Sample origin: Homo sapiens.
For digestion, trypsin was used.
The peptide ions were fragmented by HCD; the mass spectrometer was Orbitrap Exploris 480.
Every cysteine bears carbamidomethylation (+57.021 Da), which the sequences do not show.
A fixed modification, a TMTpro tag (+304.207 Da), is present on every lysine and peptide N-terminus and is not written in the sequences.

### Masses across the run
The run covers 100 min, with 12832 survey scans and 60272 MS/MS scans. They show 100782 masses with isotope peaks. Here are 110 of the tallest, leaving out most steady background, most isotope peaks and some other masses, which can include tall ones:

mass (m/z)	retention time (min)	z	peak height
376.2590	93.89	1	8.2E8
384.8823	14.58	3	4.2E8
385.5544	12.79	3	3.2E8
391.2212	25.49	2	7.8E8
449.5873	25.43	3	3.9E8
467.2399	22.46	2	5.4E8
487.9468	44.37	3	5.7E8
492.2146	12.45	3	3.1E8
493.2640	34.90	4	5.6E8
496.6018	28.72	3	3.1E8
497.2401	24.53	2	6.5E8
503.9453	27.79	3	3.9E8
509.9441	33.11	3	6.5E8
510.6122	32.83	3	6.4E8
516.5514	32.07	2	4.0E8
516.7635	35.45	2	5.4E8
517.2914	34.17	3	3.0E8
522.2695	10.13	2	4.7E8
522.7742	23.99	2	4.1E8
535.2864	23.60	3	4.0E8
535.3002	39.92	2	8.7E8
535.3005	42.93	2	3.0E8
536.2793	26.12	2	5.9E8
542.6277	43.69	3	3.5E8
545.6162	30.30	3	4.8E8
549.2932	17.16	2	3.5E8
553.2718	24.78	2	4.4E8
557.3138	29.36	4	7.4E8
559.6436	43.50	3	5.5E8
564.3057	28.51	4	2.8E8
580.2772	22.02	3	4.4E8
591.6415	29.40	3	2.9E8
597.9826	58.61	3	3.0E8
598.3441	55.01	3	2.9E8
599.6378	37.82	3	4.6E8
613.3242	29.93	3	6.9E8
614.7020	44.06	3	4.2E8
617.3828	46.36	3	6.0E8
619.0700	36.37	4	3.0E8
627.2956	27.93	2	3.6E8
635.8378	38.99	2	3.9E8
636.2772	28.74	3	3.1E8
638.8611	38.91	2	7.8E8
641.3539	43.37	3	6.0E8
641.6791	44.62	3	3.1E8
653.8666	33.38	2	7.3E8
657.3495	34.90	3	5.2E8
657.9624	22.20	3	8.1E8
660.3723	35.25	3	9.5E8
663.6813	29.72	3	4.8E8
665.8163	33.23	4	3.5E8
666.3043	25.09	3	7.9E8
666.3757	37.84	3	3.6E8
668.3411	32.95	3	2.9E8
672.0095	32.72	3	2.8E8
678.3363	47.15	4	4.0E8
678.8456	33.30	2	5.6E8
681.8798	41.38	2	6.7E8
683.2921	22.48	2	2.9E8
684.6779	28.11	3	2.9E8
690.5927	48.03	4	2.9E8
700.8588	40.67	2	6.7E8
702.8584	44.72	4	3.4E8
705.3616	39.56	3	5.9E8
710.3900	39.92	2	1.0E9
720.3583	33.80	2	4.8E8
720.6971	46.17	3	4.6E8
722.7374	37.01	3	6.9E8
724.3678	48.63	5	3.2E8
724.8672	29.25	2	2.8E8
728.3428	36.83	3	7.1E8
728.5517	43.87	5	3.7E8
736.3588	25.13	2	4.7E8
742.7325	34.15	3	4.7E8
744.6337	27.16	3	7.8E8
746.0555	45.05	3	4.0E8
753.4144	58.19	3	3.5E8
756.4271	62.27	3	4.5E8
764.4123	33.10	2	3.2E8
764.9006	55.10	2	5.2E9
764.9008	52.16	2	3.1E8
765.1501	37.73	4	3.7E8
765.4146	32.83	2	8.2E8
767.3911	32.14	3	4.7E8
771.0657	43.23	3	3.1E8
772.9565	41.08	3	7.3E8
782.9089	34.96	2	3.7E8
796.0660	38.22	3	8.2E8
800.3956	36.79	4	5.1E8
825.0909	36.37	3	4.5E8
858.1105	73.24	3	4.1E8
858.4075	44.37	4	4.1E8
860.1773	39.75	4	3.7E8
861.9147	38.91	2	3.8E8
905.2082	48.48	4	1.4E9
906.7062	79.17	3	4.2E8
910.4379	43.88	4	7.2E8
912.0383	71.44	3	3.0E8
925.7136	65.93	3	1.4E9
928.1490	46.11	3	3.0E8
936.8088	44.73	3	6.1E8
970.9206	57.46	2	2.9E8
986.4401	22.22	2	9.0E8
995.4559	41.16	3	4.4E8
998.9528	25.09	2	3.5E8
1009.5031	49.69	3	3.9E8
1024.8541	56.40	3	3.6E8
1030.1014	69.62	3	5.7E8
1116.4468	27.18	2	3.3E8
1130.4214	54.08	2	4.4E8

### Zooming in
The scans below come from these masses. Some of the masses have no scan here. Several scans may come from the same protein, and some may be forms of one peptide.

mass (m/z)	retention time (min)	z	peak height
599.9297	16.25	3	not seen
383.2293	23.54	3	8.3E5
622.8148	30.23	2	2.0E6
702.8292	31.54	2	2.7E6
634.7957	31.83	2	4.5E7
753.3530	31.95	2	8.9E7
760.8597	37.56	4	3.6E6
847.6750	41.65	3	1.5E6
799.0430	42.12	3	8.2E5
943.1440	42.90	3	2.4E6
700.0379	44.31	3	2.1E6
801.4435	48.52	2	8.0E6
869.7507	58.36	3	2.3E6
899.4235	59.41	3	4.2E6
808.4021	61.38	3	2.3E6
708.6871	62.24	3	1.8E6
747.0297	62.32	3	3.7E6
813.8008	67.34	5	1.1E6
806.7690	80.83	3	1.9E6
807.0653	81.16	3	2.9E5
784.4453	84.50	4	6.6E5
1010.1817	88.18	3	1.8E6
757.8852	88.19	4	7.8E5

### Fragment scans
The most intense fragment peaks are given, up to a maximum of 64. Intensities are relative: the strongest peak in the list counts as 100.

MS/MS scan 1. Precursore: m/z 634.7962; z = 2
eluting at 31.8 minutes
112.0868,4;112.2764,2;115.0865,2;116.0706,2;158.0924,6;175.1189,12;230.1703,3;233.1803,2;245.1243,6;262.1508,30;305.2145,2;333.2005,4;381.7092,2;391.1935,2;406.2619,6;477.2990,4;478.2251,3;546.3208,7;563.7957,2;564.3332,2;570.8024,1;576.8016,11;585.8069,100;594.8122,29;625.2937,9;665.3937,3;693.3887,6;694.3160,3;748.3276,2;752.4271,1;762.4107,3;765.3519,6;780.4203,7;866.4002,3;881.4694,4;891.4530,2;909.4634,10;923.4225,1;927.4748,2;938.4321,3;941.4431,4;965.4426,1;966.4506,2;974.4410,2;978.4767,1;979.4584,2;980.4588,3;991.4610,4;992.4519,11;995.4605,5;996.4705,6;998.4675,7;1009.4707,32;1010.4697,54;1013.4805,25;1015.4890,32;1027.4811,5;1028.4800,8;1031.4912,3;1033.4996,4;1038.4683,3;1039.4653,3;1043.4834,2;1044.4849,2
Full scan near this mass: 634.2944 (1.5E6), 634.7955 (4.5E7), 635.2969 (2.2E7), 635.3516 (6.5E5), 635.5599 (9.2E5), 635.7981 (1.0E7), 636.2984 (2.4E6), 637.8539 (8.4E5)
Top candidate: TAS[Phospho]FSESR
ID confidence: firm
Labelled peaks:
m/z 112.09: imm. R-NH3
m/z 158.09: y1-NH3
m/z 175.12: y1
m/z 245.12: y2-NH3
m/z 262.15: y2
m/z 305.21: cleaved tag
m/z 391.19: y3
m/z 406.26: b1
m/z 477.30: b2
m/z 478.23: y4
m/z 546.32: b3-H3PO4
m/z 585.81: p-H3PO4++
m/z 625.29: y5
m/z 693.39: b4-H3PO4
m/z 694.32: y6-H3PO4
m/z 765.35: y7-H3PO4
m/z 780.42: b5-H3PO4
m/z 909.46: b6-H3PO4

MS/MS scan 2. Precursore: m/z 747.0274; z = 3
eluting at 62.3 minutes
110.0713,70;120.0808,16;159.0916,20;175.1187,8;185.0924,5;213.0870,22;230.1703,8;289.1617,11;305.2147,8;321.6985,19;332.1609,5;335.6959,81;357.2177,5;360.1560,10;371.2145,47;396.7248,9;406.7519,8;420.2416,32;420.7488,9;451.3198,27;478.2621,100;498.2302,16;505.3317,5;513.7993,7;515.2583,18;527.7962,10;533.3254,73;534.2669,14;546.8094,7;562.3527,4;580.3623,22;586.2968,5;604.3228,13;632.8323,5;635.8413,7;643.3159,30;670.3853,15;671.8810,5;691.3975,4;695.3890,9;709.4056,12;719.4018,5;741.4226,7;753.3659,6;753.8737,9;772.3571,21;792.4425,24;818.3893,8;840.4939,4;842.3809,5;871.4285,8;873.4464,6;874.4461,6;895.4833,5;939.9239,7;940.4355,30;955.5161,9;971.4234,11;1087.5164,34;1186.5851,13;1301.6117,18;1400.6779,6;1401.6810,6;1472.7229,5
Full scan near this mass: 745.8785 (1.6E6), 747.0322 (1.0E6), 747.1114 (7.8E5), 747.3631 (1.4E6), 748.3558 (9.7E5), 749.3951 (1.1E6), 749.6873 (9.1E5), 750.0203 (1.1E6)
Top candidate: DLHAVDVFS[Phospho]VEGAPENR
ID confidence: firm
Labelled peaks:
m/z 110.07: imm. H
m/z 120.08: imm. F
m/z 175.12: y1
m/z 289.16: y2
m/z 305.21: cleaved tag
m/z 335.70: b3++
m/z 371.21: b4++
m/z 420.24: b1
m/z 420.75: b5++
m/z 478.26: b6++
m/z 498.23: y4-NH3
m/z 505.33: a2
m/z 515.26: y4
m/z 527.80: b7++
m/z 533.33: b2
m/z 586.30: y5
m/z 635.84: b9-H3PO4++
m/z 643.32: y6
m/z 670.39: b3
m/z 741.42: b4
m/z 772.36: y7
m/z 818.39: b12-H2O++
m/z 840.49: b5
m/z 871.43: y8
m/z 955.52: b6
m/z 1087.52: y10-H3PO4
m/z 1186.59: y11-H3PO4
m/z 1301.61: y12-H3PO4
m/z 1400.68: y13-H3PO4
m/z 1401.68: y13-H3PO4 isotope

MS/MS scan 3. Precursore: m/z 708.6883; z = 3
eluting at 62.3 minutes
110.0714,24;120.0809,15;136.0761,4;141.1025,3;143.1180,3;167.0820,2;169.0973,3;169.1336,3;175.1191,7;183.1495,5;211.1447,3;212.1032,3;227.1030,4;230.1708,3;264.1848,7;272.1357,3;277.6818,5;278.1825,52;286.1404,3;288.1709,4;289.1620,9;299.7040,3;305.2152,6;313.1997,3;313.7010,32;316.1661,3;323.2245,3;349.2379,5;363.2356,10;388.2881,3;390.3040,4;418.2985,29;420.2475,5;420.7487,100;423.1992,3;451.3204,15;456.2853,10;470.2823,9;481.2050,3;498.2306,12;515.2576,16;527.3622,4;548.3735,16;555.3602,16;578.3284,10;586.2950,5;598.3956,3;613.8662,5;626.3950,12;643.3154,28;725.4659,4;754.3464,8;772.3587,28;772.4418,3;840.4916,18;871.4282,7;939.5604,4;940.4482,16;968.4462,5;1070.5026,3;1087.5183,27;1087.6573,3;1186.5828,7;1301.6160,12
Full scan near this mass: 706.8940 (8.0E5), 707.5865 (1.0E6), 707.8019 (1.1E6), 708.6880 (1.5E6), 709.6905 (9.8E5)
Relative to scan 2, the neutral mass is about 115.02 Da lighter. The peaks in common include scan 2's y1, y2, y4, y5, y6, y7 and y8. Moved by the same mass, divided by the ion's charge: that scan's b2 to 418.30 (b1 here), b3 to 555.36 (b2 here), b3++ to 278.18 (b2++ here), b4 to 626.40 (b3 here), b4++ to 313.70 (b3++ here).
Top candidate: LHAVDVFS[Phospho]VEGAPENR
ID confidence: firm
Labelled peaks:
m/z 110.07: imm. H
m/z 120.08: imm. F
m/z 141.10: int. AP-CO
m/z 169.10: int. AP
m/z 175.12: y1
m/z 227.10: int. PE
m/z 272.14: y2-NH3
m/z 278.18: b2++
m/z 286.14: int. AVD
m/z 289.16: y2
m/z 305.22: cleaved tag
m/z 313.70: b3++
m/z 363.24: b4++
m/z 390.30: a1
m/z 418.30: b1
m/z 420.75: b5++
m/z 423.20: int. HAVD
m/z 470.28: b6++
m/z 498.23: y4-NH3
m/z 515.26: y4
m/z 527.36: a2
m/z 555.36: b2
m/z 578.33: b8-H3PO4++
m/z 586.30: y5
m/z 598.40: a3
m/z 626.40: b3
m/z 643.32: y6
m/z 725.47: b4
m/z 754.35: y7-H2O
m/z 772.36: y7
m/z 840.49: b5
m/z 871.43: y8
m/z 939.56: b6
m/z 940.45: y9-H3PO4
m/z 1087.52: y10-H3PO4
m/z 1186.58: y11-H3PO4
m/z 1301.62: y12-H3PO4

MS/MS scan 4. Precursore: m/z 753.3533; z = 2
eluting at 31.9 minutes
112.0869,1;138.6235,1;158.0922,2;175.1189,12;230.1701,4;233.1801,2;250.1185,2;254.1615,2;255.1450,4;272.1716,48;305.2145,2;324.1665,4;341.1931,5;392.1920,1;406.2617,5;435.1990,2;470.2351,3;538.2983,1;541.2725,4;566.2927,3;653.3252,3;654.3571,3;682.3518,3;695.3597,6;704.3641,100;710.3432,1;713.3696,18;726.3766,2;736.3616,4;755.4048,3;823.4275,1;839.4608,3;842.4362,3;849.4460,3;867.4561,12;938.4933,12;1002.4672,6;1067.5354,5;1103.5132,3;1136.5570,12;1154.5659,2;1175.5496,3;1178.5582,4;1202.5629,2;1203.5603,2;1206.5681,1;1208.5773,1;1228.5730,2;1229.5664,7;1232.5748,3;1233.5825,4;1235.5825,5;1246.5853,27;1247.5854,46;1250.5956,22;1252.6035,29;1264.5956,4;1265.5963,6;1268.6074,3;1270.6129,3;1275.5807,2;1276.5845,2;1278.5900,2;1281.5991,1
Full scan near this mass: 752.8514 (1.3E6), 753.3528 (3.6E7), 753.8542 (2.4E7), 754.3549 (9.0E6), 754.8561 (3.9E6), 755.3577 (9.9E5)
Top candidate: TCSTLAES[Phospho]PR
ID confidence: firm
Labelled peaks:
m/z 112.09: imm. R-NH3
m/z 158.09: y1-NH3
m/z 175.12: y1
m/z 254.16: y2-H2O
m/z 255.15: y2-NH3
m/z 272.17: y2
m/z 305.21: cleaved tag
m/z 341.19: y3-H3PO4
m/z 406.26: b1
m/z 470.24: y4-H3PO4
m/z 538.30: a2
m/z 541.27: y5-H3PO4
m/z 566.29: b2
m/z 653.33: b3
m/z 654.36: y6-H3PO4
m/z 704.36: p-H3PO4++
m/z 736.36: b4-H2O
m/z 755.40: y7-H3PO4
m/z 839.46: a5
m/z 842.44: y8-H3PO4
m/z 849.45: b5-H2O
m/z 867.46: b5
m/z 938.49: b6
m/z 1002.47: y9-H3PO4
m/z 1067.54: b7
m/z 1136.56: b8-H3PO4

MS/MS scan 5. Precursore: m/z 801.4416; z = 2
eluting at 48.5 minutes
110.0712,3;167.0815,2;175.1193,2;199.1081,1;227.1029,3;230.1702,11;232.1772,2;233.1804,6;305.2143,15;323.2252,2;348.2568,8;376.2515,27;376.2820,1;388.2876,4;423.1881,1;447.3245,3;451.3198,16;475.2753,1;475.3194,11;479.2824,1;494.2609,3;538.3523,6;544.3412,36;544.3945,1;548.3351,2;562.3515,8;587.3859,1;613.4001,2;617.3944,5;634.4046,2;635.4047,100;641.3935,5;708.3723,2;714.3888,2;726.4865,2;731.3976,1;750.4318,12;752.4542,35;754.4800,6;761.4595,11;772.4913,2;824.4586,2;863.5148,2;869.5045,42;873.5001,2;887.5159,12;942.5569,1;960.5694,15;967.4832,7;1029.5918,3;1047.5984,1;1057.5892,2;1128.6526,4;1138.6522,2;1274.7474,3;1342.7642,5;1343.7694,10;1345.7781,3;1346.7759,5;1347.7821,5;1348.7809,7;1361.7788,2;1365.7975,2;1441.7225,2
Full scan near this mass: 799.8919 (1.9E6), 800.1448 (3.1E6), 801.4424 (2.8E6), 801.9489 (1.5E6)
Top candidate: AVS[Phospho]PLDPSK
ID confidence: firm
Labelled peaks:
m/z 305.21: cleaved tag
m/z 348.26: a1
m/z 376.25: b1
m/z 447.32: a2
m/z 451.32: y1
m/z 475.32: b2
m/z 538.35: y2
m/z 544.34: b3-H3PO4
m/z 617.39: y3-H2O
m/z 635.40: y3
m/z 641.39: b4-H3PO4
m/z 750.43: y4
m/z 752.45: p-H3PO4++
m/z 754.48: b5-H3PO4
m/z 863.51: y5
m/z 869.50: b6-H3PO4
m/z 942.56: y6-H2O
m/z 960.57: y6
m/z 967.48: b6
m/z 1029.59: y7-H3PO4
m/z 1128.65: y8-H3PO4

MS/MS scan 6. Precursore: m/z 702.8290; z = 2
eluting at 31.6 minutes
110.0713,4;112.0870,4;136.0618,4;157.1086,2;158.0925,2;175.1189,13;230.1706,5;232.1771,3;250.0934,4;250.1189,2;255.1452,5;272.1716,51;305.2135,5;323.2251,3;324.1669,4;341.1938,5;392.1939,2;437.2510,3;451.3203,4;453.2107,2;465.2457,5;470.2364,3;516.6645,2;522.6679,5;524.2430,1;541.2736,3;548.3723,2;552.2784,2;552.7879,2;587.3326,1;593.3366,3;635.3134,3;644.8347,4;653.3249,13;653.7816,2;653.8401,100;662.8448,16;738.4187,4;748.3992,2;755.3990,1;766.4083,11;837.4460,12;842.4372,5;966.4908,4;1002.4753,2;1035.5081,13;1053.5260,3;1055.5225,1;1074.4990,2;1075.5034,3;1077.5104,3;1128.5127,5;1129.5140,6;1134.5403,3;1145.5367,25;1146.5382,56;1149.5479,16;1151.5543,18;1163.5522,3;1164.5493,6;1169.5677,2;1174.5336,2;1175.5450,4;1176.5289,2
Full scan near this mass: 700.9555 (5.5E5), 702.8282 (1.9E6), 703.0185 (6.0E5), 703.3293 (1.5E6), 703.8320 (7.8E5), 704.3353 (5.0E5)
Relative to scan 4, this peptide measures about 101.05 Da lighter. The peaks in common include scan 4's y1 and y2. Moved by the same mass: scan 4's b2 to 465.25 (b1 here), b3 to 552.28 (b2 here), b5 to 766.41 (b4 here), b6 to 837.45 (b5 here), b7 to 966.49 (b6 here).
Top candidate: CSTLAES[Phospho]PR
ID confidence: firm
Labelled peaks:
m/z 112.09: imm. R-NH3
m/z 157.11: y1-H2O
m/z 158.09: y1-NH3
m/z 175.12: y1
m/z 255.15: y2-NH3
m/z 272.17: y2
m/z 305.21: cleaved tag
m/z 341.19: y3-H3PO4
m/z 437.25: a1
m/z 465.25: b1
m/z 470.24: y4-H3PO4
m/z 541.27: y5-H3PO4
m/z 552.28: b2
m/z 635.31: b3-H2O
m/z 653.32: b3
m/z 653.84: p-H3PO4++
m/z 738.42: a4
m/z 748.40: b4-H2O
m/z 755.40: y7-H3PO4
m/z 766.41: b4
m/z 837.45: b5
m/z 842.44: y8-H3PO4
m/z 966.49: b6
m/z 1035.51: b7-H3PO4

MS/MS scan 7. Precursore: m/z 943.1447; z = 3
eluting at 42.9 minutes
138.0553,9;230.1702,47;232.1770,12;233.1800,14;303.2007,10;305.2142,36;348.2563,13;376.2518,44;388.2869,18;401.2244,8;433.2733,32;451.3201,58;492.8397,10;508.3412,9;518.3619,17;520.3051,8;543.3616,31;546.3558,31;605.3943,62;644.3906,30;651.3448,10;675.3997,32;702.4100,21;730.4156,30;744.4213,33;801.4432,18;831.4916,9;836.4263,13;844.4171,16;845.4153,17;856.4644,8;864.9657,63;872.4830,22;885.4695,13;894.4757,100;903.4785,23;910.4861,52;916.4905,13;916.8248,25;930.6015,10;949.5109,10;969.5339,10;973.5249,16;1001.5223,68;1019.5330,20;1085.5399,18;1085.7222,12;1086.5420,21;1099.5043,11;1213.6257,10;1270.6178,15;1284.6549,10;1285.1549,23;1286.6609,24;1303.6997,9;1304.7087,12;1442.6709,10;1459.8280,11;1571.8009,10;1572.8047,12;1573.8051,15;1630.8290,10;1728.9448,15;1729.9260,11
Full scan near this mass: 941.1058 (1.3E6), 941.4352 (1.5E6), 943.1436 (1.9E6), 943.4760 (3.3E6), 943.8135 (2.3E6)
Top candidate: AGLES[Phospho]GAEPGDGDSDTTKK
ID confidence: firm
Labelled peaks:
m/z 305.21: cleaved tag
m/z 348.26: a1
m/z 376.25: b1
m/z 433.27: b2
m/z 451.32: y1
m/z 492.84: y3++
m/z 518.36: a3
m/z 543.36: y4++
m/z 546.36: b3
m/z 644.39: y6++
m/z 675.40: b4
m/z 730.42: y8++
m/z 744.42: b5-H3PO4
m/z 801.44: b6-H3PO4
m/z 864.97: y11++
m/z 872.48: b7-H3PO4
m/z 910.49: p-H3PO4+++
m/z 1001.52: b8-H3PO4
m/z 1085.72: y4
m/z 1099.50: b8
m/z 1270.62: b11-H3PO4
m/z 1442.67: b13-H3PO4
m/z 1459.83: y8
m/z 1728.94: y11

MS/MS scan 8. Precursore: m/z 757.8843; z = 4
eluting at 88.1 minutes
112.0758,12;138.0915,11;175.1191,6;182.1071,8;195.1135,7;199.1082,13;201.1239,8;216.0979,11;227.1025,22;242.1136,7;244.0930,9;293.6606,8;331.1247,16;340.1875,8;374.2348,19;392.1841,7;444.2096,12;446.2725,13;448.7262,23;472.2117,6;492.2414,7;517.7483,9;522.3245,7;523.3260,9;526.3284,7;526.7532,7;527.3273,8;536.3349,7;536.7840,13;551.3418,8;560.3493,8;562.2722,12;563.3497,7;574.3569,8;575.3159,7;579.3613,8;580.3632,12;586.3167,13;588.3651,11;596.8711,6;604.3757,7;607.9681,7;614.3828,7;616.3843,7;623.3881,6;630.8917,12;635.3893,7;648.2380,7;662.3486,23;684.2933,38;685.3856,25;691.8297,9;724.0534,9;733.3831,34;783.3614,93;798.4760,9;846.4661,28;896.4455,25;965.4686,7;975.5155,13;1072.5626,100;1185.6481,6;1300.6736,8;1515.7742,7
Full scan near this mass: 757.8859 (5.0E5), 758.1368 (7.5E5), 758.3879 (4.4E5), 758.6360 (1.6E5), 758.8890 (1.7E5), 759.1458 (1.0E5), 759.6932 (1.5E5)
Top candidate: S[Phospho]PDVISSASTALSQDIPEIASEALSR
ID confidence: firm
Labelled peaks:
m/z 175.12: y1
m/z 199.11: int. PE-CO
m/z 201.12: int. IS
m/z 216.10: int. SQ
m/z 227.10: int. PE
m/z 244.09: int. QD
m/z 331.12: int. SQD
m/z 340.19: int. IPE
m/z 444.21: int. LSQD
m/z 446.27: y4
m/z 472.21: b1
m/z 536.78: y10++
m/z 575.32: y5
m/z 586.32: b3-H3PO4
m/z 662.35: y6
m/z 684.29: b3
m/z 685.39: b4-H3PO4
m/z 733.38: y7
m/z 783.36: b4
m/z 798.48: b5-H3PO4
m/z 846.47: y8
m/z 896.45: b5
m/z 965.47: b6-H2O
m/z 975.52: y9
m/z 1072.56: y10
m/z 1185.65: y11
m/z 1300.67: y12
m/z 1515.77: y14

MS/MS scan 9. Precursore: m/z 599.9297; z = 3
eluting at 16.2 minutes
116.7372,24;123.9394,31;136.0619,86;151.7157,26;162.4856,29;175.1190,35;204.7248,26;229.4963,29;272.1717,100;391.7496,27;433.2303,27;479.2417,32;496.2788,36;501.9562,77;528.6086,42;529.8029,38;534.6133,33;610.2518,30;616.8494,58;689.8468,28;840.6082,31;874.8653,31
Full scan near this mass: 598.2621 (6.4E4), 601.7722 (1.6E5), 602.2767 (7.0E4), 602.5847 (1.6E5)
Top candidate: unknown

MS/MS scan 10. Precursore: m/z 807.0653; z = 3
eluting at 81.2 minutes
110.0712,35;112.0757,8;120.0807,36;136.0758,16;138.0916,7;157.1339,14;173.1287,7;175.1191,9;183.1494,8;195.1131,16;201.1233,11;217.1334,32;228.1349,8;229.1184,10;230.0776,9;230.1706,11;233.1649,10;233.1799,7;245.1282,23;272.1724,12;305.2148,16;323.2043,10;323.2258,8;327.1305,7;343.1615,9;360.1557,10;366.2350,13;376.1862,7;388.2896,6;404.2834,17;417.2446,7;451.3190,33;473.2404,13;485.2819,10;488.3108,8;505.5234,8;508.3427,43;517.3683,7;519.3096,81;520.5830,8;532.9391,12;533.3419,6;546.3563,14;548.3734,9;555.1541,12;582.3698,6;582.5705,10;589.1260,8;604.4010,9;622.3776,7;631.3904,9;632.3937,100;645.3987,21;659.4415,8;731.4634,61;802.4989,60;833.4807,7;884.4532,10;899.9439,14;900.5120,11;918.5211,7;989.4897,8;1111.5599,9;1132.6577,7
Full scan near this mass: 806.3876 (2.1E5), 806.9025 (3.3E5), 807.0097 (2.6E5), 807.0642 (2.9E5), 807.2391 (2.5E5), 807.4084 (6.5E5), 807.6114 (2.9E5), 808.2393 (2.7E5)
Top candidate: LQLDGSLTMSSSGSLQAS[Phospho]PR
ID confidence: speculative
Alternative assignments: LQLDGSLTMS[Phospho]SSGSLQASPR [speculative]; LQLDGSLTMSSSGS[Phospho]LQASPR [speculative]; LQLDGSLTMSSS[Phospho]GSLQASPR [speculative]
Labelled peaks (best match):
m/z 175.12: y1
m/z 272.17: y2
m/z 305.21: cleaved tag
m/z 546.36: b2
m/z 659.44: b3
m/z 884.45: y9-H3PO4
m/z 900.51: b6-H2O
m/z 918.52: b6
m/z 1132.66: b8

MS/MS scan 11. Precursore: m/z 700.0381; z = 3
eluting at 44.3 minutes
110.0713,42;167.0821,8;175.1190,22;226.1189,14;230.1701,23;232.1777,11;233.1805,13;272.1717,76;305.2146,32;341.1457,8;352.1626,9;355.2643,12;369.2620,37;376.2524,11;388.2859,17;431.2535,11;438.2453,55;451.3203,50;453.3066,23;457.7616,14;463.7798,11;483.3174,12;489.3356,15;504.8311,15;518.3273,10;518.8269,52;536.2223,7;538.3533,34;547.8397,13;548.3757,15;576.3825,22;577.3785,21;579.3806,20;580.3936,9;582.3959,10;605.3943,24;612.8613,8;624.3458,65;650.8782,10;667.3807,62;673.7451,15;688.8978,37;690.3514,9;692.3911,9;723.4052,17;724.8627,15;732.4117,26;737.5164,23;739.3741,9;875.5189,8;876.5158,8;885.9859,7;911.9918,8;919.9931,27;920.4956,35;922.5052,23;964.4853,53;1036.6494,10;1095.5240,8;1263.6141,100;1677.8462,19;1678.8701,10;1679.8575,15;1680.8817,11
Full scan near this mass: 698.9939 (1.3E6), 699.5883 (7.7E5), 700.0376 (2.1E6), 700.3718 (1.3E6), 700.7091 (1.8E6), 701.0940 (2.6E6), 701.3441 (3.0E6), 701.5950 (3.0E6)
Top candidate: KPAMPQDSVPS[Phospho]PR
ID confidence: firm
Labelled peaks:
m/z 175.12: y1
m/z 226.12: int. PQ
m/z 272.17: y2
m/z 305.21: cleaved tag
m/z 341.15: int. PQD
m/z 369.26: b1++
m/z 438.25: y4-H3PO4
m/z 453.31: b3++
m/z 518.83: b4++
m/z 536.22: y4
m/z 624.35: y6-H3PO4
m/z 667.38: p-H3PO4+++
m/z 688.90: b7++
m/z 723.41: b8-H2O++
m/z 732.41: b8++
m/z 737.52: b1
m/z 739.37: y7-H3PO4
m/z 964.49: y9-H3PO4
m/z 1036.65: b4
m/z 1095.52: y10-H3PO4
m/z 1263.61: y12-H3PO4

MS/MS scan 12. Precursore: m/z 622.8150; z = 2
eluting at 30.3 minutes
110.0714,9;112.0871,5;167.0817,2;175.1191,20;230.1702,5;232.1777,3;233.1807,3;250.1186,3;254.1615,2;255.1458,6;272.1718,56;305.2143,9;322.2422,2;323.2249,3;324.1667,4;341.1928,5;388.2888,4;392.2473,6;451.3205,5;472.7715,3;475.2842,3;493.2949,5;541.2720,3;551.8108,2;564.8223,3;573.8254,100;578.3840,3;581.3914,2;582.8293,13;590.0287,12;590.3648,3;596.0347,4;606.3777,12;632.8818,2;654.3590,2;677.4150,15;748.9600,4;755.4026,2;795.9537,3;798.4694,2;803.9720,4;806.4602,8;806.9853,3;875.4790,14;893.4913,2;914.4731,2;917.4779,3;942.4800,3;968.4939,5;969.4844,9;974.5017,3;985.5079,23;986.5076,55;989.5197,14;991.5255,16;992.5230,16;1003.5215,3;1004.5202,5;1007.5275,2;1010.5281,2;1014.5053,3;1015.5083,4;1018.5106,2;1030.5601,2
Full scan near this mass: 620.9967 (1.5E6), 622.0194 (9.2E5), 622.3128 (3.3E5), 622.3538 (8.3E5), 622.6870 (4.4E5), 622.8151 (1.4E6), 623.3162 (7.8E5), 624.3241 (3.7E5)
Relative to scan 6, this peptide measures about 160.03 Da lighter. The peaks in common include that scan's y1 and y2. Shifted by that mass: that scan's b2 to 392.25 (b1 here), b3 to 493.29 (b2 here), b4 to 606.38 (b3 here), b5 to 677.42 (b4 here), b6 to 806.46 (b5 here).
Top candidate: STLAES[Phospho]PR
ID confidence: firm
Labelled peaks:
m/z 112.09: imm. R-NH3
m/z 175.12: y1
m/z 254.16: y2-H2O
m/z 255.15: y2-NH3
m/z 272.17: y2
m/z 305.21: cleaved tag
m/z 341.19: y3-H3PO4
m/z 392.25: b1
m/z 475.28: b2-H2O
m/z 493.29: b2
m/z 541.27: y5-H3PO4
m/z 573.83: p-H3PO4++
m/z 578.38: a3
m/z 606.38: b3
m/z 654.36: y6-H3PO4
m/z 677.42: b4
m/z 755.40: y7-H3PO4
m/z 806.46: b5
m/z 875.48: b6-H3PO4

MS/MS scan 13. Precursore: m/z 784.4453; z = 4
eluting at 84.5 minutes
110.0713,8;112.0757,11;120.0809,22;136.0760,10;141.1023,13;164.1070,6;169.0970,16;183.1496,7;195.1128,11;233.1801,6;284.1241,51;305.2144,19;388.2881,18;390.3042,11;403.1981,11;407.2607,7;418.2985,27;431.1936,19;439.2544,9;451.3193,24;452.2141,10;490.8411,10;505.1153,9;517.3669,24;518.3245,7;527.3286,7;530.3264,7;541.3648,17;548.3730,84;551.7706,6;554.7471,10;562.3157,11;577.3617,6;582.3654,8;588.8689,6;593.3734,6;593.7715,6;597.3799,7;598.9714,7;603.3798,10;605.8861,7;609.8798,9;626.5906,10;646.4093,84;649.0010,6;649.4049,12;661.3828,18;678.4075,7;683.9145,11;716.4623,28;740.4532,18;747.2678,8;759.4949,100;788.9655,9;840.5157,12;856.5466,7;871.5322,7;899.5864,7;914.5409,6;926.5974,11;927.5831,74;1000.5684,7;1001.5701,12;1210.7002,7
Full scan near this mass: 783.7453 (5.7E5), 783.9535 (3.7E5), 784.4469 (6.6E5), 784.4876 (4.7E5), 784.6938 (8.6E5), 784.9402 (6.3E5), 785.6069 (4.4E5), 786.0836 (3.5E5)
Top candidate: IVELPAPADFLSLS[Phospho]SETKPK
ID confidence: good
Alternative assignments: IVELPAPADFLSLSS[Phospho]ETKPK [speculative]
Labelled peaks (best match):
m/z 120.08: imm. F
m/z 141.10: int. PA-CO
m/z 169.10: int. PA
m/z 284.12: int. PAD
m/z 305.21: cleaved tag
m/z 390.30: a1
m/z 418.30: b1
m/z 431.19: int. PADF
m/z 439.25: int. VELP
m/z 451.32: y1
m/z 452.21: int. PAPAD
m/z 490.84: y3++
m/z 517.37: b2
m/z 541.36: y4++
m/z 548.37: y2
m/z 605.89: y5++
m/z 646.41: b3
m/z 649.40: y6++
m/z 683.91: y7-H3PO4++
m/z 740.45: y8-H3PO4++
m/z 759.49: b4
m/z 840.52: y10-H3PO4++
m/z 856.55: b5
m/z 899.59: a6
m/z 927.58: b6
m/z 1210.70: b9

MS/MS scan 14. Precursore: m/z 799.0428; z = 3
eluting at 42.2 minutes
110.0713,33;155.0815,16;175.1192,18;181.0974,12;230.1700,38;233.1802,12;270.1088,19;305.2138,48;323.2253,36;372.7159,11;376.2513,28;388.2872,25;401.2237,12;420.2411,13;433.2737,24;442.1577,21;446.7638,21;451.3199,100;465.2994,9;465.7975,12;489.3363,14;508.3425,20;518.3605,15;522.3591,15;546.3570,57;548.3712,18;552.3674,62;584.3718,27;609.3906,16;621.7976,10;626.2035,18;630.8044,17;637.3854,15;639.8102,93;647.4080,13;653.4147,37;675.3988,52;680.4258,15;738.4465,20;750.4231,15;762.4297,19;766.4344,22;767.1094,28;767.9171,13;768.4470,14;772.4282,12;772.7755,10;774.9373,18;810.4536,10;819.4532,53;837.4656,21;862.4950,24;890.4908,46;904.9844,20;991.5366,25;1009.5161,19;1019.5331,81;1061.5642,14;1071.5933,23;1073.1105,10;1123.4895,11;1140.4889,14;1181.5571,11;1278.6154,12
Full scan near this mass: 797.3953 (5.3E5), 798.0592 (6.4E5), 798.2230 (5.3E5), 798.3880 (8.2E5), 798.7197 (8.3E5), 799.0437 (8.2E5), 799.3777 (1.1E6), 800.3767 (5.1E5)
Relative to scan 7, the neutral mass is about 432.31 Da lighter. The peaks in common include scan 7's b1, b2, b3, b4 and y1. Moved by the same mass: scan 7's y4 to 653.41 (y3 here).
Top candidate: AGLESGAEPGDGDS[Phospho]DTTK
ID confidence: firm
Labelled peaks:
m/z 155.08: int. PG
m/z 270.11: int. PGD
m/z 305.21: cleaved tag
m/z 376.25: b1
m/z 433.27: b2
m/z 442.16: int. PGDGD
m/z 451.32: y1
m/z 518.36: a3
m/z 546.36: b3
m/z 552.37: y2
m/z 639.81: y10-H3PO4++
m/z 647.41: a4
m/z 653.41: y3
m/z 675.40: b4
m/z 762.43: b5
m/z 768.45: y4
m/z 819.45: b6
m/z 837.47: y5-H3PO4
m/z 862.50: a7
m/z 890.49: b7
m/z 991.54: a8
m/z 1009.52: y7-H3PO4
m/z 1019.53: b8
m/z 1181.56: y9-H3PO4
m/z 1278.62: y10-H3PO4

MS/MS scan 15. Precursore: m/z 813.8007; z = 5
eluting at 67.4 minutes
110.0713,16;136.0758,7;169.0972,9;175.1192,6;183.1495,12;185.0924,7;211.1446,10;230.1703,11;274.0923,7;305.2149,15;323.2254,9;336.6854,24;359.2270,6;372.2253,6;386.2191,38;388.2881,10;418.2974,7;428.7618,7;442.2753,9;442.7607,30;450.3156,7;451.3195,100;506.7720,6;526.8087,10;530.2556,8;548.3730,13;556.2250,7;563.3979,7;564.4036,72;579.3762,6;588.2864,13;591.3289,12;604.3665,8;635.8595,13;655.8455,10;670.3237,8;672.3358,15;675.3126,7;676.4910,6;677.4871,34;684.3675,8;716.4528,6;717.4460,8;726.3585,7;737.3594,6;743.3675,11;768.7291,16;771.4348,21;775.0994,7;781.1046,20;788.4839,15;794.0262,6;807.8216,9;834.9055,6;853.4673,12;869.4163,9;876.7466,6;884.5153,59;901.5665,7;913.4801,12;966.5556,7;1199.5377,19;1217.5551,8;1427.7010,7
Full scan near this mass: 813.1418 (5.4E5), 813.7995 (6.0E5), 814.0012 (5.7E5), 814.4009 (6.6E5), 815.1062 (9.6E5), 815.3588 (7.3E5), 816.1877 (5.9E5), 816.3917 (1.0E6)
Top candidate: HTEVLPAEEENDS[Phospho]LGADGTHGAGAMESAAGVLIK
ID confidence: fair
Alternative assignments: HTEVLPAEEENDSLGADGTHGAGAMES[Phospho]AAGVLIK [speculative]; HTEVLPAEEENDSLGADGT[Phospho]HGAGAMESAAGVLIK [speculative]
Labelled peaks (best match):
m/z 110.07: imm. H
m/z 169.10: int. PA
m/z 183.15: int. LP-CO
m/z 211.14: int. LP
m/z 305.21: cleaved tag
m/z 336.69: b3++
m/z 386.22: b4++
m/z 442.28: b1
m/z 442.76: b5++
m/z 451.32: y1
m/z 526.81: b7++
m/z 556.23: int. PAEEE
m/z 564.40: y2
m/z 591.33: b8++
m/z 655.85: b9++
m/z 677.49: y3
m/z 771.43: b4
m/z 834.91: b12++
m/z 869.42: b13-H3PO4++
m/z 884.52: b5

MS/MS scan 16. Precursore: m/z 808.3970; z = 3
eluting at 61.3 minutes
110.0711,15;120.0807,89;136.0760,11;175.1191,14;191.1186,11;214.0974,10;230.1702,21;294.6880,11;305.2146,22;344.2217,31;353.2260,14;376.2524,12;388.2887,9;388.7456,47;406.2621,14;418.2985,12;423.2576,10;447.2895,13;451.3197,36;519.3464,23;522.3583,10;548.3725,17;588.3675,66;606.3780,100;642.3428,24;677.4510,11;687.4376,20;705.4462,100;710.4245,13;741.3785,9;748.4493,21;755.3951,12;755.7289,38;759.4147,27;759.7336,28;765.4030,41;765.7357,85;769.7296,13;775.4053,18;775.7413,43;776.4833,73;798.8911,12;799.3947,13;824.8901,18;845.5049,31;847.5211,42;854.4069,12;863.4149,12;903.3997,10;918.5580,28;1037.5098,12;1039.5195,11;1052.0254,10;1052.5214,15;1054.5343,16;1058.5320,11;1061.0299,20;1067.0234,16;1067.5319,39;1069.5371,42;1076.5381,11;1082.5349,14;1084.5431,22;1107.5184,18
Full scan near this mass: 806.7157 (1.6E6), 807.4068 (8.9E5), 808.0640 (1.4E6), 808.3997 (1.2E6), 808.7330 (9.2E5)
Top candidate: LTSVGVS[Phospho]VFT[Phospho]LT[Phospho]ILSADR
ID confidence: speculative
Alternative assignments: LTSVGVS[Phospho]VFTLT[Phospho]ILS[Phospho]ADR [speculative]; LTSVGVS[Phospho]VFT[Phospho]LTILS[Phospho]ADR [speculative]
Labelled peaks (best match):
m/z 120.08: imm. F
m/z 175.12: y1
m/z 305.21: cleaved tag
m/z 418.30: b1
m/z 519.35: b2
m/z 588.37: b3-H2O
m/z 606.38: b3
m/z 677.45: a4
m/z 687.44: b4-H2O
m/z 705.45: b4

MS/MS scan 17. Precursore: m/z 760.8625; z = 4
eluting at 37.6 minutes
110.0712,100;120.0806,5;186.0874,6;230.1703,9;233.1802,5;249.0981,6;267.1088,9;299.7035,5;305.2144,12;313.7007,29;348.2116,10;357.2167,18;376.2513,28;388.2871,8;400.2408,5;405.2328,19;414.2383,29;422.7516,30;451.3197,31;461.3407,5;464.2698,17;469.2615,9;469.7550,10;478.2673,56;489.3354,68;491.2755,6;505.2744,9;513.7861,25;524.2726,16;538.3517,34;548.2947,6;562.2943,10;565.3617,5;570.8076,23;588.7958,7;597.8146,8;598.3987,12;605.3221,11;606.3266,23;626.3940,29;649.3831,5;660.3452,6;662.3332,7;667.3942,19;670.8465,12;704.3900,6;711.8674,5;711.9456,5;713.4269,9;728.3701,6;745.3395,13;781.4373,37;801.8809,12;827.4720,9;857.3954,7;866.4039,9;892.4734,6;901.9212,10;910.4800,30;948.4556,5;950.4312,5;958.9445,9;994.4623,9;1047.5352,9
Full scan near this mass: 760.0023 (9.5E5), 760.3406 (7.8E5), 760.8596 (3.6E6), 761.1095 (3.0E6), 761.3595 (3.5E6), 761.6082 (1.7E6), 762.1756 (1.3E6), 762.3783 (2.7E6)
Top candidate: ALHSNQANAELT[Phospho]DDEHENESK
ID confidence: firm
Labelled peaks:
m/z 110.07: imm. H
m/z 186.09: int. AN
m/z 249.10: int. EH-H2O
m/z 267.11: int. EH
m/z 305.21: cleaved tag
m/z 313.70: b3++
m/z 348.21: b4-H2O++
m/z 357.22: b4++
m/z 376.25: b1
m/z 405.23: b5-H2O++
m/z 414.24: b5++
m/z 451.32: y1
m/z 461.34: a2
m/z 469.26: b6-H2O++
m/z 469.76: b6-NH3++
m/z 478.27: b6++
m/z 489.34: b2
m/z 505.27: b7-NH3++
m/z 513.79: b7++
m/z 524.27: y6++
m/z 538.35: y2
m/z 562.29: b8-NH3++
m/z 570.81: b8++
m/z 588.80: y7++
m/z 597.81: b9-NH3++
m/z 598.40: a3
m/z 606.33: b9++
m/z 626.39: b3
m/z 649.38: y3-H2O
m/z 662.33: b10-NH3++
m/z 667.39: y3
m/z 670.85: b10++
m/z 713.43: b4
m/z 745.34: y10-H3PO4++
m/z 781.44: y4
m/z 801.88: y11-H3PO4++
m/z 827.47: b5
m/z 866.40: b13-H2O++
m/z 892.47: y5-H2O
m/z 901.92: y13-H3PO4++
m/z 910.48: y5
m/z 948.46: b15-H3PO4++
m/z 958.94: y14-H3PO4++
m/z 994.46: y15-H3PO4++
m/z 1047.54: y6

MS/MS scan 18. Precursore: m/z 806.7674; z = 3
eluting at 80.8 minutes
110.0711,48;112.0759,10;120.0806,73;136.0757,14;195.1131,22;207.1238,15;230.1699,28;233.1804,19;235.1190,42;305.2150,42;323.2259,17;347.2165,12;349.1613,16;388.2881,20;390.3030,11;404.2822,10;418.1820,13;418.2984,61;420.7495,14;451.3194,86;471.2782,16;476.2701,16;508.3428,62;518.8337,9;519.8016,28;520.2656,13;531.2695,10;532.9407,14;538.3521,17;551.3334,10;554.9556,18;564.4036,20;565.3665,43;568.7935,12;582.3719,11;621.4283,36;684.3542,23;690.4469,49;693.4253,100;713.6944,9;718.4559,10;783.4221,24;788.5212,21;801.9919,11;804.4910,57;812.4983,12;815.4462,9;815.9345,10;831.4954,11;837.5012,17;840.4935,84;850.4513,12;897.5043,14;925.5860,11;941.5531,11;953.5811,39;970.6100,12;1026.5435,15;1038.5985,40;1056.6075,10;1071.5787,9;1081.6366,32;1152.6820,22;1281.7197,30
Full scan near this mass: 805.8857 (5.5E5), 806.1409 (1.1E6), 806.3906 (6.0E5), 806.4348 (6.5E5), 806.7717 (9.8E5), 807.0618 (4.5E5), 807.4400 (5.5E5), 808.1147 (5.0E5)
Top candidate: LFQFLQAEPHNS[Phospho]LGK as its M+1 isotope
ID confidence: firm
Labelled peaks:
m/z 110.07: imm. H
m/z 120.08: imm. F
m/z 207.12: int. PH-CO
m/z 235.12: int. PH
m/z 305.22: cleaved tag
m/z 349.16: int. PHN
m/z 390.30: a1
m/z 418.30: b1
m/z 451.32: y1
m/z 471.28: y6-H3PO4++
m/z 508.34: y2
m/z 519.80: y7-H3PO4++
m/z 520.27: y6++
m/z 565.37: b2
m/z 568.79: y7++
m/z 621.43: y3
m/z 690.45: y4-H3PO4
m/z 693.43: b3
m/z 804.49: y5-H3PO4
m/z 812.50: a4
m/z 815.45: b11++
m/z 840.49: b4
m/z 925.59: a5
m/z 941.55: y6-H3PO4
m/z 953.58: b5
m/z 1038.60: y7-H3PO4
m/z 1081.64: b6
m/z 1152.68: b7
m/z 1281.72: b8

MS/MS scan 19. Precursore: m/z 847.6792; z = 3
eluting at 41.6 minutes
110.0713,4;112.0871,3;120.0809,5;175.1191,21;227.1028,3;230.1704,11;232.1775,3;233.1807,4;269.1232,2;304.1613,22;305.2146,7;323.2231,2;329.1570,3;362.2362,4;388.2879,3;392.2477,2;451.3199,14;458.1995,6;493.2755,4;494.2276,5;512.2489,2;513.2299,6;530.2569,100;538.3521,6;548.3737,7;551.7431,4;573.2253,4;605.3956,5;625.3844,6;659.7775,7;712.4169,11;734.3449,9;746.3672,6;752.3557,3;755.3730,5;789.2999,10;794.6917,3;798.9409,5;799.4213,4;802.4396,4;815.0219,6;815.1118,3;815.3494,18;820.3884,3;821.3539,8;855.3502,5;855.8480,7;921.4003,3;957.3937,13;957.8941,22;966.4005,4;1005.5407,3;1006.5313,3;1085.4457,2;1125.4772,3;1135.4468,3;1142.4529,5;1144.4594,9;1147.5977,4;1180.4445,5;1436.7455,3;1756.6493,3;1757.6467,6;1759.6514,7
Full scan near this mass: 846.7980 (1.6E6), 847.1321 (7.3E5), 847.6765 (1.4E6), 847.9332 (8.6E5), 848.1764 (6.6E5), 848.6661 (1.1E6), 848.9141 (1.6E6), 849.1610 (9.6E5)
Top candidate: GMGS[Phospho]DFEDSEDREGDPEER
ID confidence: good
Labelled peaks:
m/z 112.09: imm. R-NH3
m/z 120.08: imm. F
m/z 175.12: y1
m/z 227.10: int. PE
m/z 304.16: y2
m/z 305.21: cleaved tag
m/z 362.24: b1
m/z 458.20: int. DREG
m/z 493.28: b2
m/z 494.23: y8++
m/z 512.25: y4-H2O
m/z 513.23: y4-NH3
m/z 530.26: y4
m/z 551.74: y9++
m/z 659.78: y11++
m/z 734.34: b5-H3PO4
m/z 815.02: p-H3PO4+++
m/z 855.35: y14++
m/z 855.85: y14++ isotope
m/z 957.39: b15-H3PO4++
m/z 957.89: b15-H3PO4++ isotope
m/z 1085.45: y9-NH3
m/z 1125.48: b8-H3PO4

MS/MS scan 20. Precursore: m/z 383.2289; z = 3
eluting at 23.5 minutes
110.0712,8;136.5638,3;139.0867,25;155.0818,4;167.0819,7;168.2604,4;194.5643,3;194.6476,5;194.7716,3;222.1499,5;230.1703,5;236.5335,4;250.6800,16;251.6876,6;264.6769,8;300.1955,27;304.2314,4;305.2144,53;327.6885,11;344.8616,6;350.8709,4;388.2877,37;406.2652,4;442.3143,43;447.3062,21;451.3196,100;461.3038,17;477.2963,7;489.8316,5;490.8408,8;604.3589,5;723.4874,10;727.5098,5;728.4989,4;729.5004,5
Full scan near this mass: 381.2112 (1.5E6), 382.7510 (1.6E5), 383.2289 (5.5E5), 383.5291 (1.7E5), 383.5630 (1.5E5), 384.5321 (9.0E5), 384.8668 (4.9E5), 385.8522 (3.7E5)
Top candidate: no confident match

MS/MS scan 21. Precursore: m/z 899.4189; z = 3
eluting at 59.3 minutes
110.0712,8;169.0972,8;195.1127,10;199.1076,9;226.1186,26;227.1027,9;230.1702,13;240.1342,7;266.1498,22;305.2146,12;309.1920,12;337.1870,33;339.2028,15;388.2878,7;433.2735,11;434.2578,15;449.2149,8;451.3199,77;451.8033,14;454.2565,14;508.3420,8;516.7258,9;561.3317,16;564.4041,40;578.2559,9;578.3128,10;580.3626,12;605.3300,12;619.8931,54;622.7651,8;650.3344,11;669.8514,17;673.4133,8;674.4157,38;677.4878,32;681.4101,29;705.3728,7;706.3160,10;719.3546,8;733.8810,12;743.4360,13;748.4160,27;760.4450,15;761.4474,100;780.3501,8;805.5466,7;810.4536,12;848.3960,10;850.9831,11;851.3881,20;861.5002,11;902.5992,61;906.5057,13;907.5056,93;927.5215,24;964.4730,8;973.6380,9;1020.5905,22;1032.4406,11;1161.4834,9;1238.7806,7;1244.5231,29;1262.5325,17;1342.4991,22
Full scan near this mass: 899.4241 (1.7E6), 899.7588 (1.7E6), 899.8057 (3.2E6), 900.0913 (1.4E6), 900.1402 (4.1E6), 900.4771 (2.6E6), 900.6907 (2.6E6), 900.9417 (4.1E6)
Top candidate: ESES[Phospho]ES[Phospho]DETPPAAPQLIK
ID confidence: tentative
Alternative assignments: ESES[Phospho]ESDET[Phospho]PPAAPQLIK [speculative]; ESESES[Phospho]DET[Phospho]PPAAPQLIK [speculative]
Labelled peaks (best match):
m/z 240.13: int. PAA
m/z 266.15: int. PPA
m/z 305.21: cleaved tag
m/z 337.19: int. PPAA
m/z 339.20: int. PQL
m/z 434.26: b1
m/z 451.32: y1
m/z 451.80: y5++
m/z 564.40: y2
m/z 619.89: y9++
m/z 650.33: b3
m/z 677.49: y3
m/z 719.35: b4-H3PO4
m/z 805.55: y4
m/z 848.40: b5-H3PO4
m/z 902.60: y5
m/z 973.64: y6
m/z 1238.78: y9

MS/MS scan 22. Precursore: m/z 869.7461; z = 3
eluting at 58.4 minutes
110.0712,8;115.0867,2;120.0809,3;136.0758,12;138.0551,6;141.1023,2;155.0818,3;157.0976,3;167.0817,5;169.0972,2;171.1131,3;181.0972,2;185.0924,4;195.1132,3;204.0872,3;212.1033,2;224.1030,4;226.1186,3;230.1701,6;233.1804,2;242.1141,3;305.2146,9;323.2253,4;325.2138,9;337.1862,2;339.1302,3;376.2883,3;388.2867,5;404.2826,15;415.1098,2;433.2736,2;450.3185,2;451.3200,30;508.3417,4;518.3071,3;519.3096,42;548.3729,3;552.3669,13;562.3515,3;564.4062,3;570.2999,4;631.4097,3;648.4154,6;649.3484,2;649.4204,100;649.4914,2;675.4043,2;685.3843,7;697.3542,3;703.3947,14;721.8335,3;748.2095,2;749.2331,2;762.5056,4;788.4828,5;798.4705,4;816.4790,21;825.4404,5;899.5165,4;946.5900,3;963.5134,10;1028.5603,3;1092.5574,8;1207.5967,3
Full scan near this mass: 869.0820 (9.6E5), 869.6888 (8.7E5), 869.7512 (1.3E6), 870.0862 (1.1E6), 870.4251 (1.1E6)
Top candidate: VDPSLM[Oxidation]EDS[Phospho]DDGPSLPTK
ID confidence: good
Labelled peaks:
m/z 155.08: int. GP
m/z 157.10: int. PS-CO
m/z 167.08: int. PS-H2O
m/z 185.09: int. PS
m/z 224.10: int. GPS-H2O
m/z 242.11: int. GPS
m/z 305.21: cleaved tag
m/z 325.21: y3++
m/z 376.29: a1
m/z 404.28: b1
m/z 451.32: y1
m/z 519.31: b2
m/z 552.37: y2
m/z 631.41: y3-H2O
m/z 649.42: y3
m/z 675.40: a4
m/z 685.38: b4-H2O
m/z 703.39: b4
m/z 762.51: y4
m/z 788.48: a5
m/z 798.47: b5-H2O
m/z 816.48: b5
m/z 899.52: b6-CH4SO
m/z 946.59: y6
m/z 963.51: b6
m/z 1028.56: b7-CH4SO
m/z 1092.56: b7

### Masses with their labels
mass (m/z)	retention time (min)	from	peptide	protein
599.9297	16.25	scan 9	unassigned	-
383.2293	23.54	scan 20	unassigned	-
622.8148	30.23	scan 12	STLAES[Phospho]PR	EDC4
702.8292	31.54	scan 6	CSTLAES[Phospho]PR	EDC4
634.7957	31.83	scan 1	TAS[Phospho]FSESR	ACLY
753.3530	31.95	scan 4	TCSTLAES[Phospho]PR	EDC4
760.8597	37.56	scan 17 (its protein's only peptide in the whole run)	ALHSNQANAELT[Phospho]DDEHENESK	CEP162 (rests on one peptide)
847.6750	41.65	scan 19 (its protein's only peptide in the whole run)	GMGS[Phospho]DFEDSEDREGDPEER	ZNF697 (rests on one peptide)
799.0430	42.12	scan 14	AGLESGAEPGDGDS[Phospho]DTTK	DKC1
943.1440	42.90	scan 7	AGLES[Phospho]GAEPGDGDSDTTKK	DKC1
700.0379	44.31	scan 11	KPAMPQDSVPS[Phospho]PR	ACLY
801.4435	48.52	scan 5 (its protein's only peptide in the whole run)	AVS[Phospho]PLDPSK	ARID5B (rests on one peptide)
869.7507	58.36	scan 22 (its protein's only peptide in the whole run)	VDPSLM[Oxidation]EDS[Phospho]DDGPSLPTK	RER1 (rests on one peptide)
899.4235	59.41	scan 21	ESES[Phospho]ES[Phospho]DETPPAAPQLIK (site uncertain)	DKC1
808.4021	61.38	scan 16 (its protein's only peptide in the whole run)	LTSVGVS[Phospho]VFT[Phospho]LT[Phospho]ILSADR (only a guess)	BRS3, if the peptide is right (rests on one peptide)
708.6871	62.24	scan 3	LHAVDVFS[Phospho]VEGAPENR	ZNF618
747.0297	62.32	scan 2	DLHAVDVFS[Phospho]VEGAPENR	ZNF618
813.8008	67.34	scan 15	HTEVLPAEEENDS[Phospho]LGADGTHGAGAMESAAGVLIK (site uncertain)	EDC4
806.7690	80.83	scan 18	LFQFLQAEPHNS[Phospho]LGK as its M+1 isotope	EDC4
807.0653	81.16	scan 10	LQLDGSLTMSSSGSLQAS[Phospho]PR (only a guess)	EDC4, if the peptide is right
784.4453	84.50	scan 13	IVELPAPADFLSLS[Phospho]SETKPK (site uncertain)	EDC4
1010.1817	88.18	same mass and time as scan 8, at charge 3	S[Phospho]PDVISSASTALSQDIPEIASEALSR	EDC4
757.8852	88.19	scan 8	S[Phospho]PDVISSASTALSQDIPEIASEALSR	EDC4

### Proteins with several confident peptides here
- Scans 1 and 11: 2 peptides of ATP-citrate synthase (ACLY, P53396). These scans cover residues 453-460 and 471-483 of its 1101 residues.
- Scans 2 and 3: 2 peptides of Zinc finger protein 618 (ZNF618, Q5T7W0). These scans cover residues 208-224 of its 954 residues.
- Scans 4, 6, 8, 12, 13, 15 and 18: 7 peptides of Enhancer of mRNA-decapping protein 4 (EDC4, Q6P2E9). These scans cover residues 474-507, 572-591, 729-754, 837-846 and 1369-1383 of its 1401 residues. Scan 10 may belong here too.
- Scans 7, 14 and 21: 3 peptides of H/ACA ribonucleoprotein complex subunit DKC1 (DKC1, O60832). These scans cover residues 450-467 and 481-499 of its 514 residues.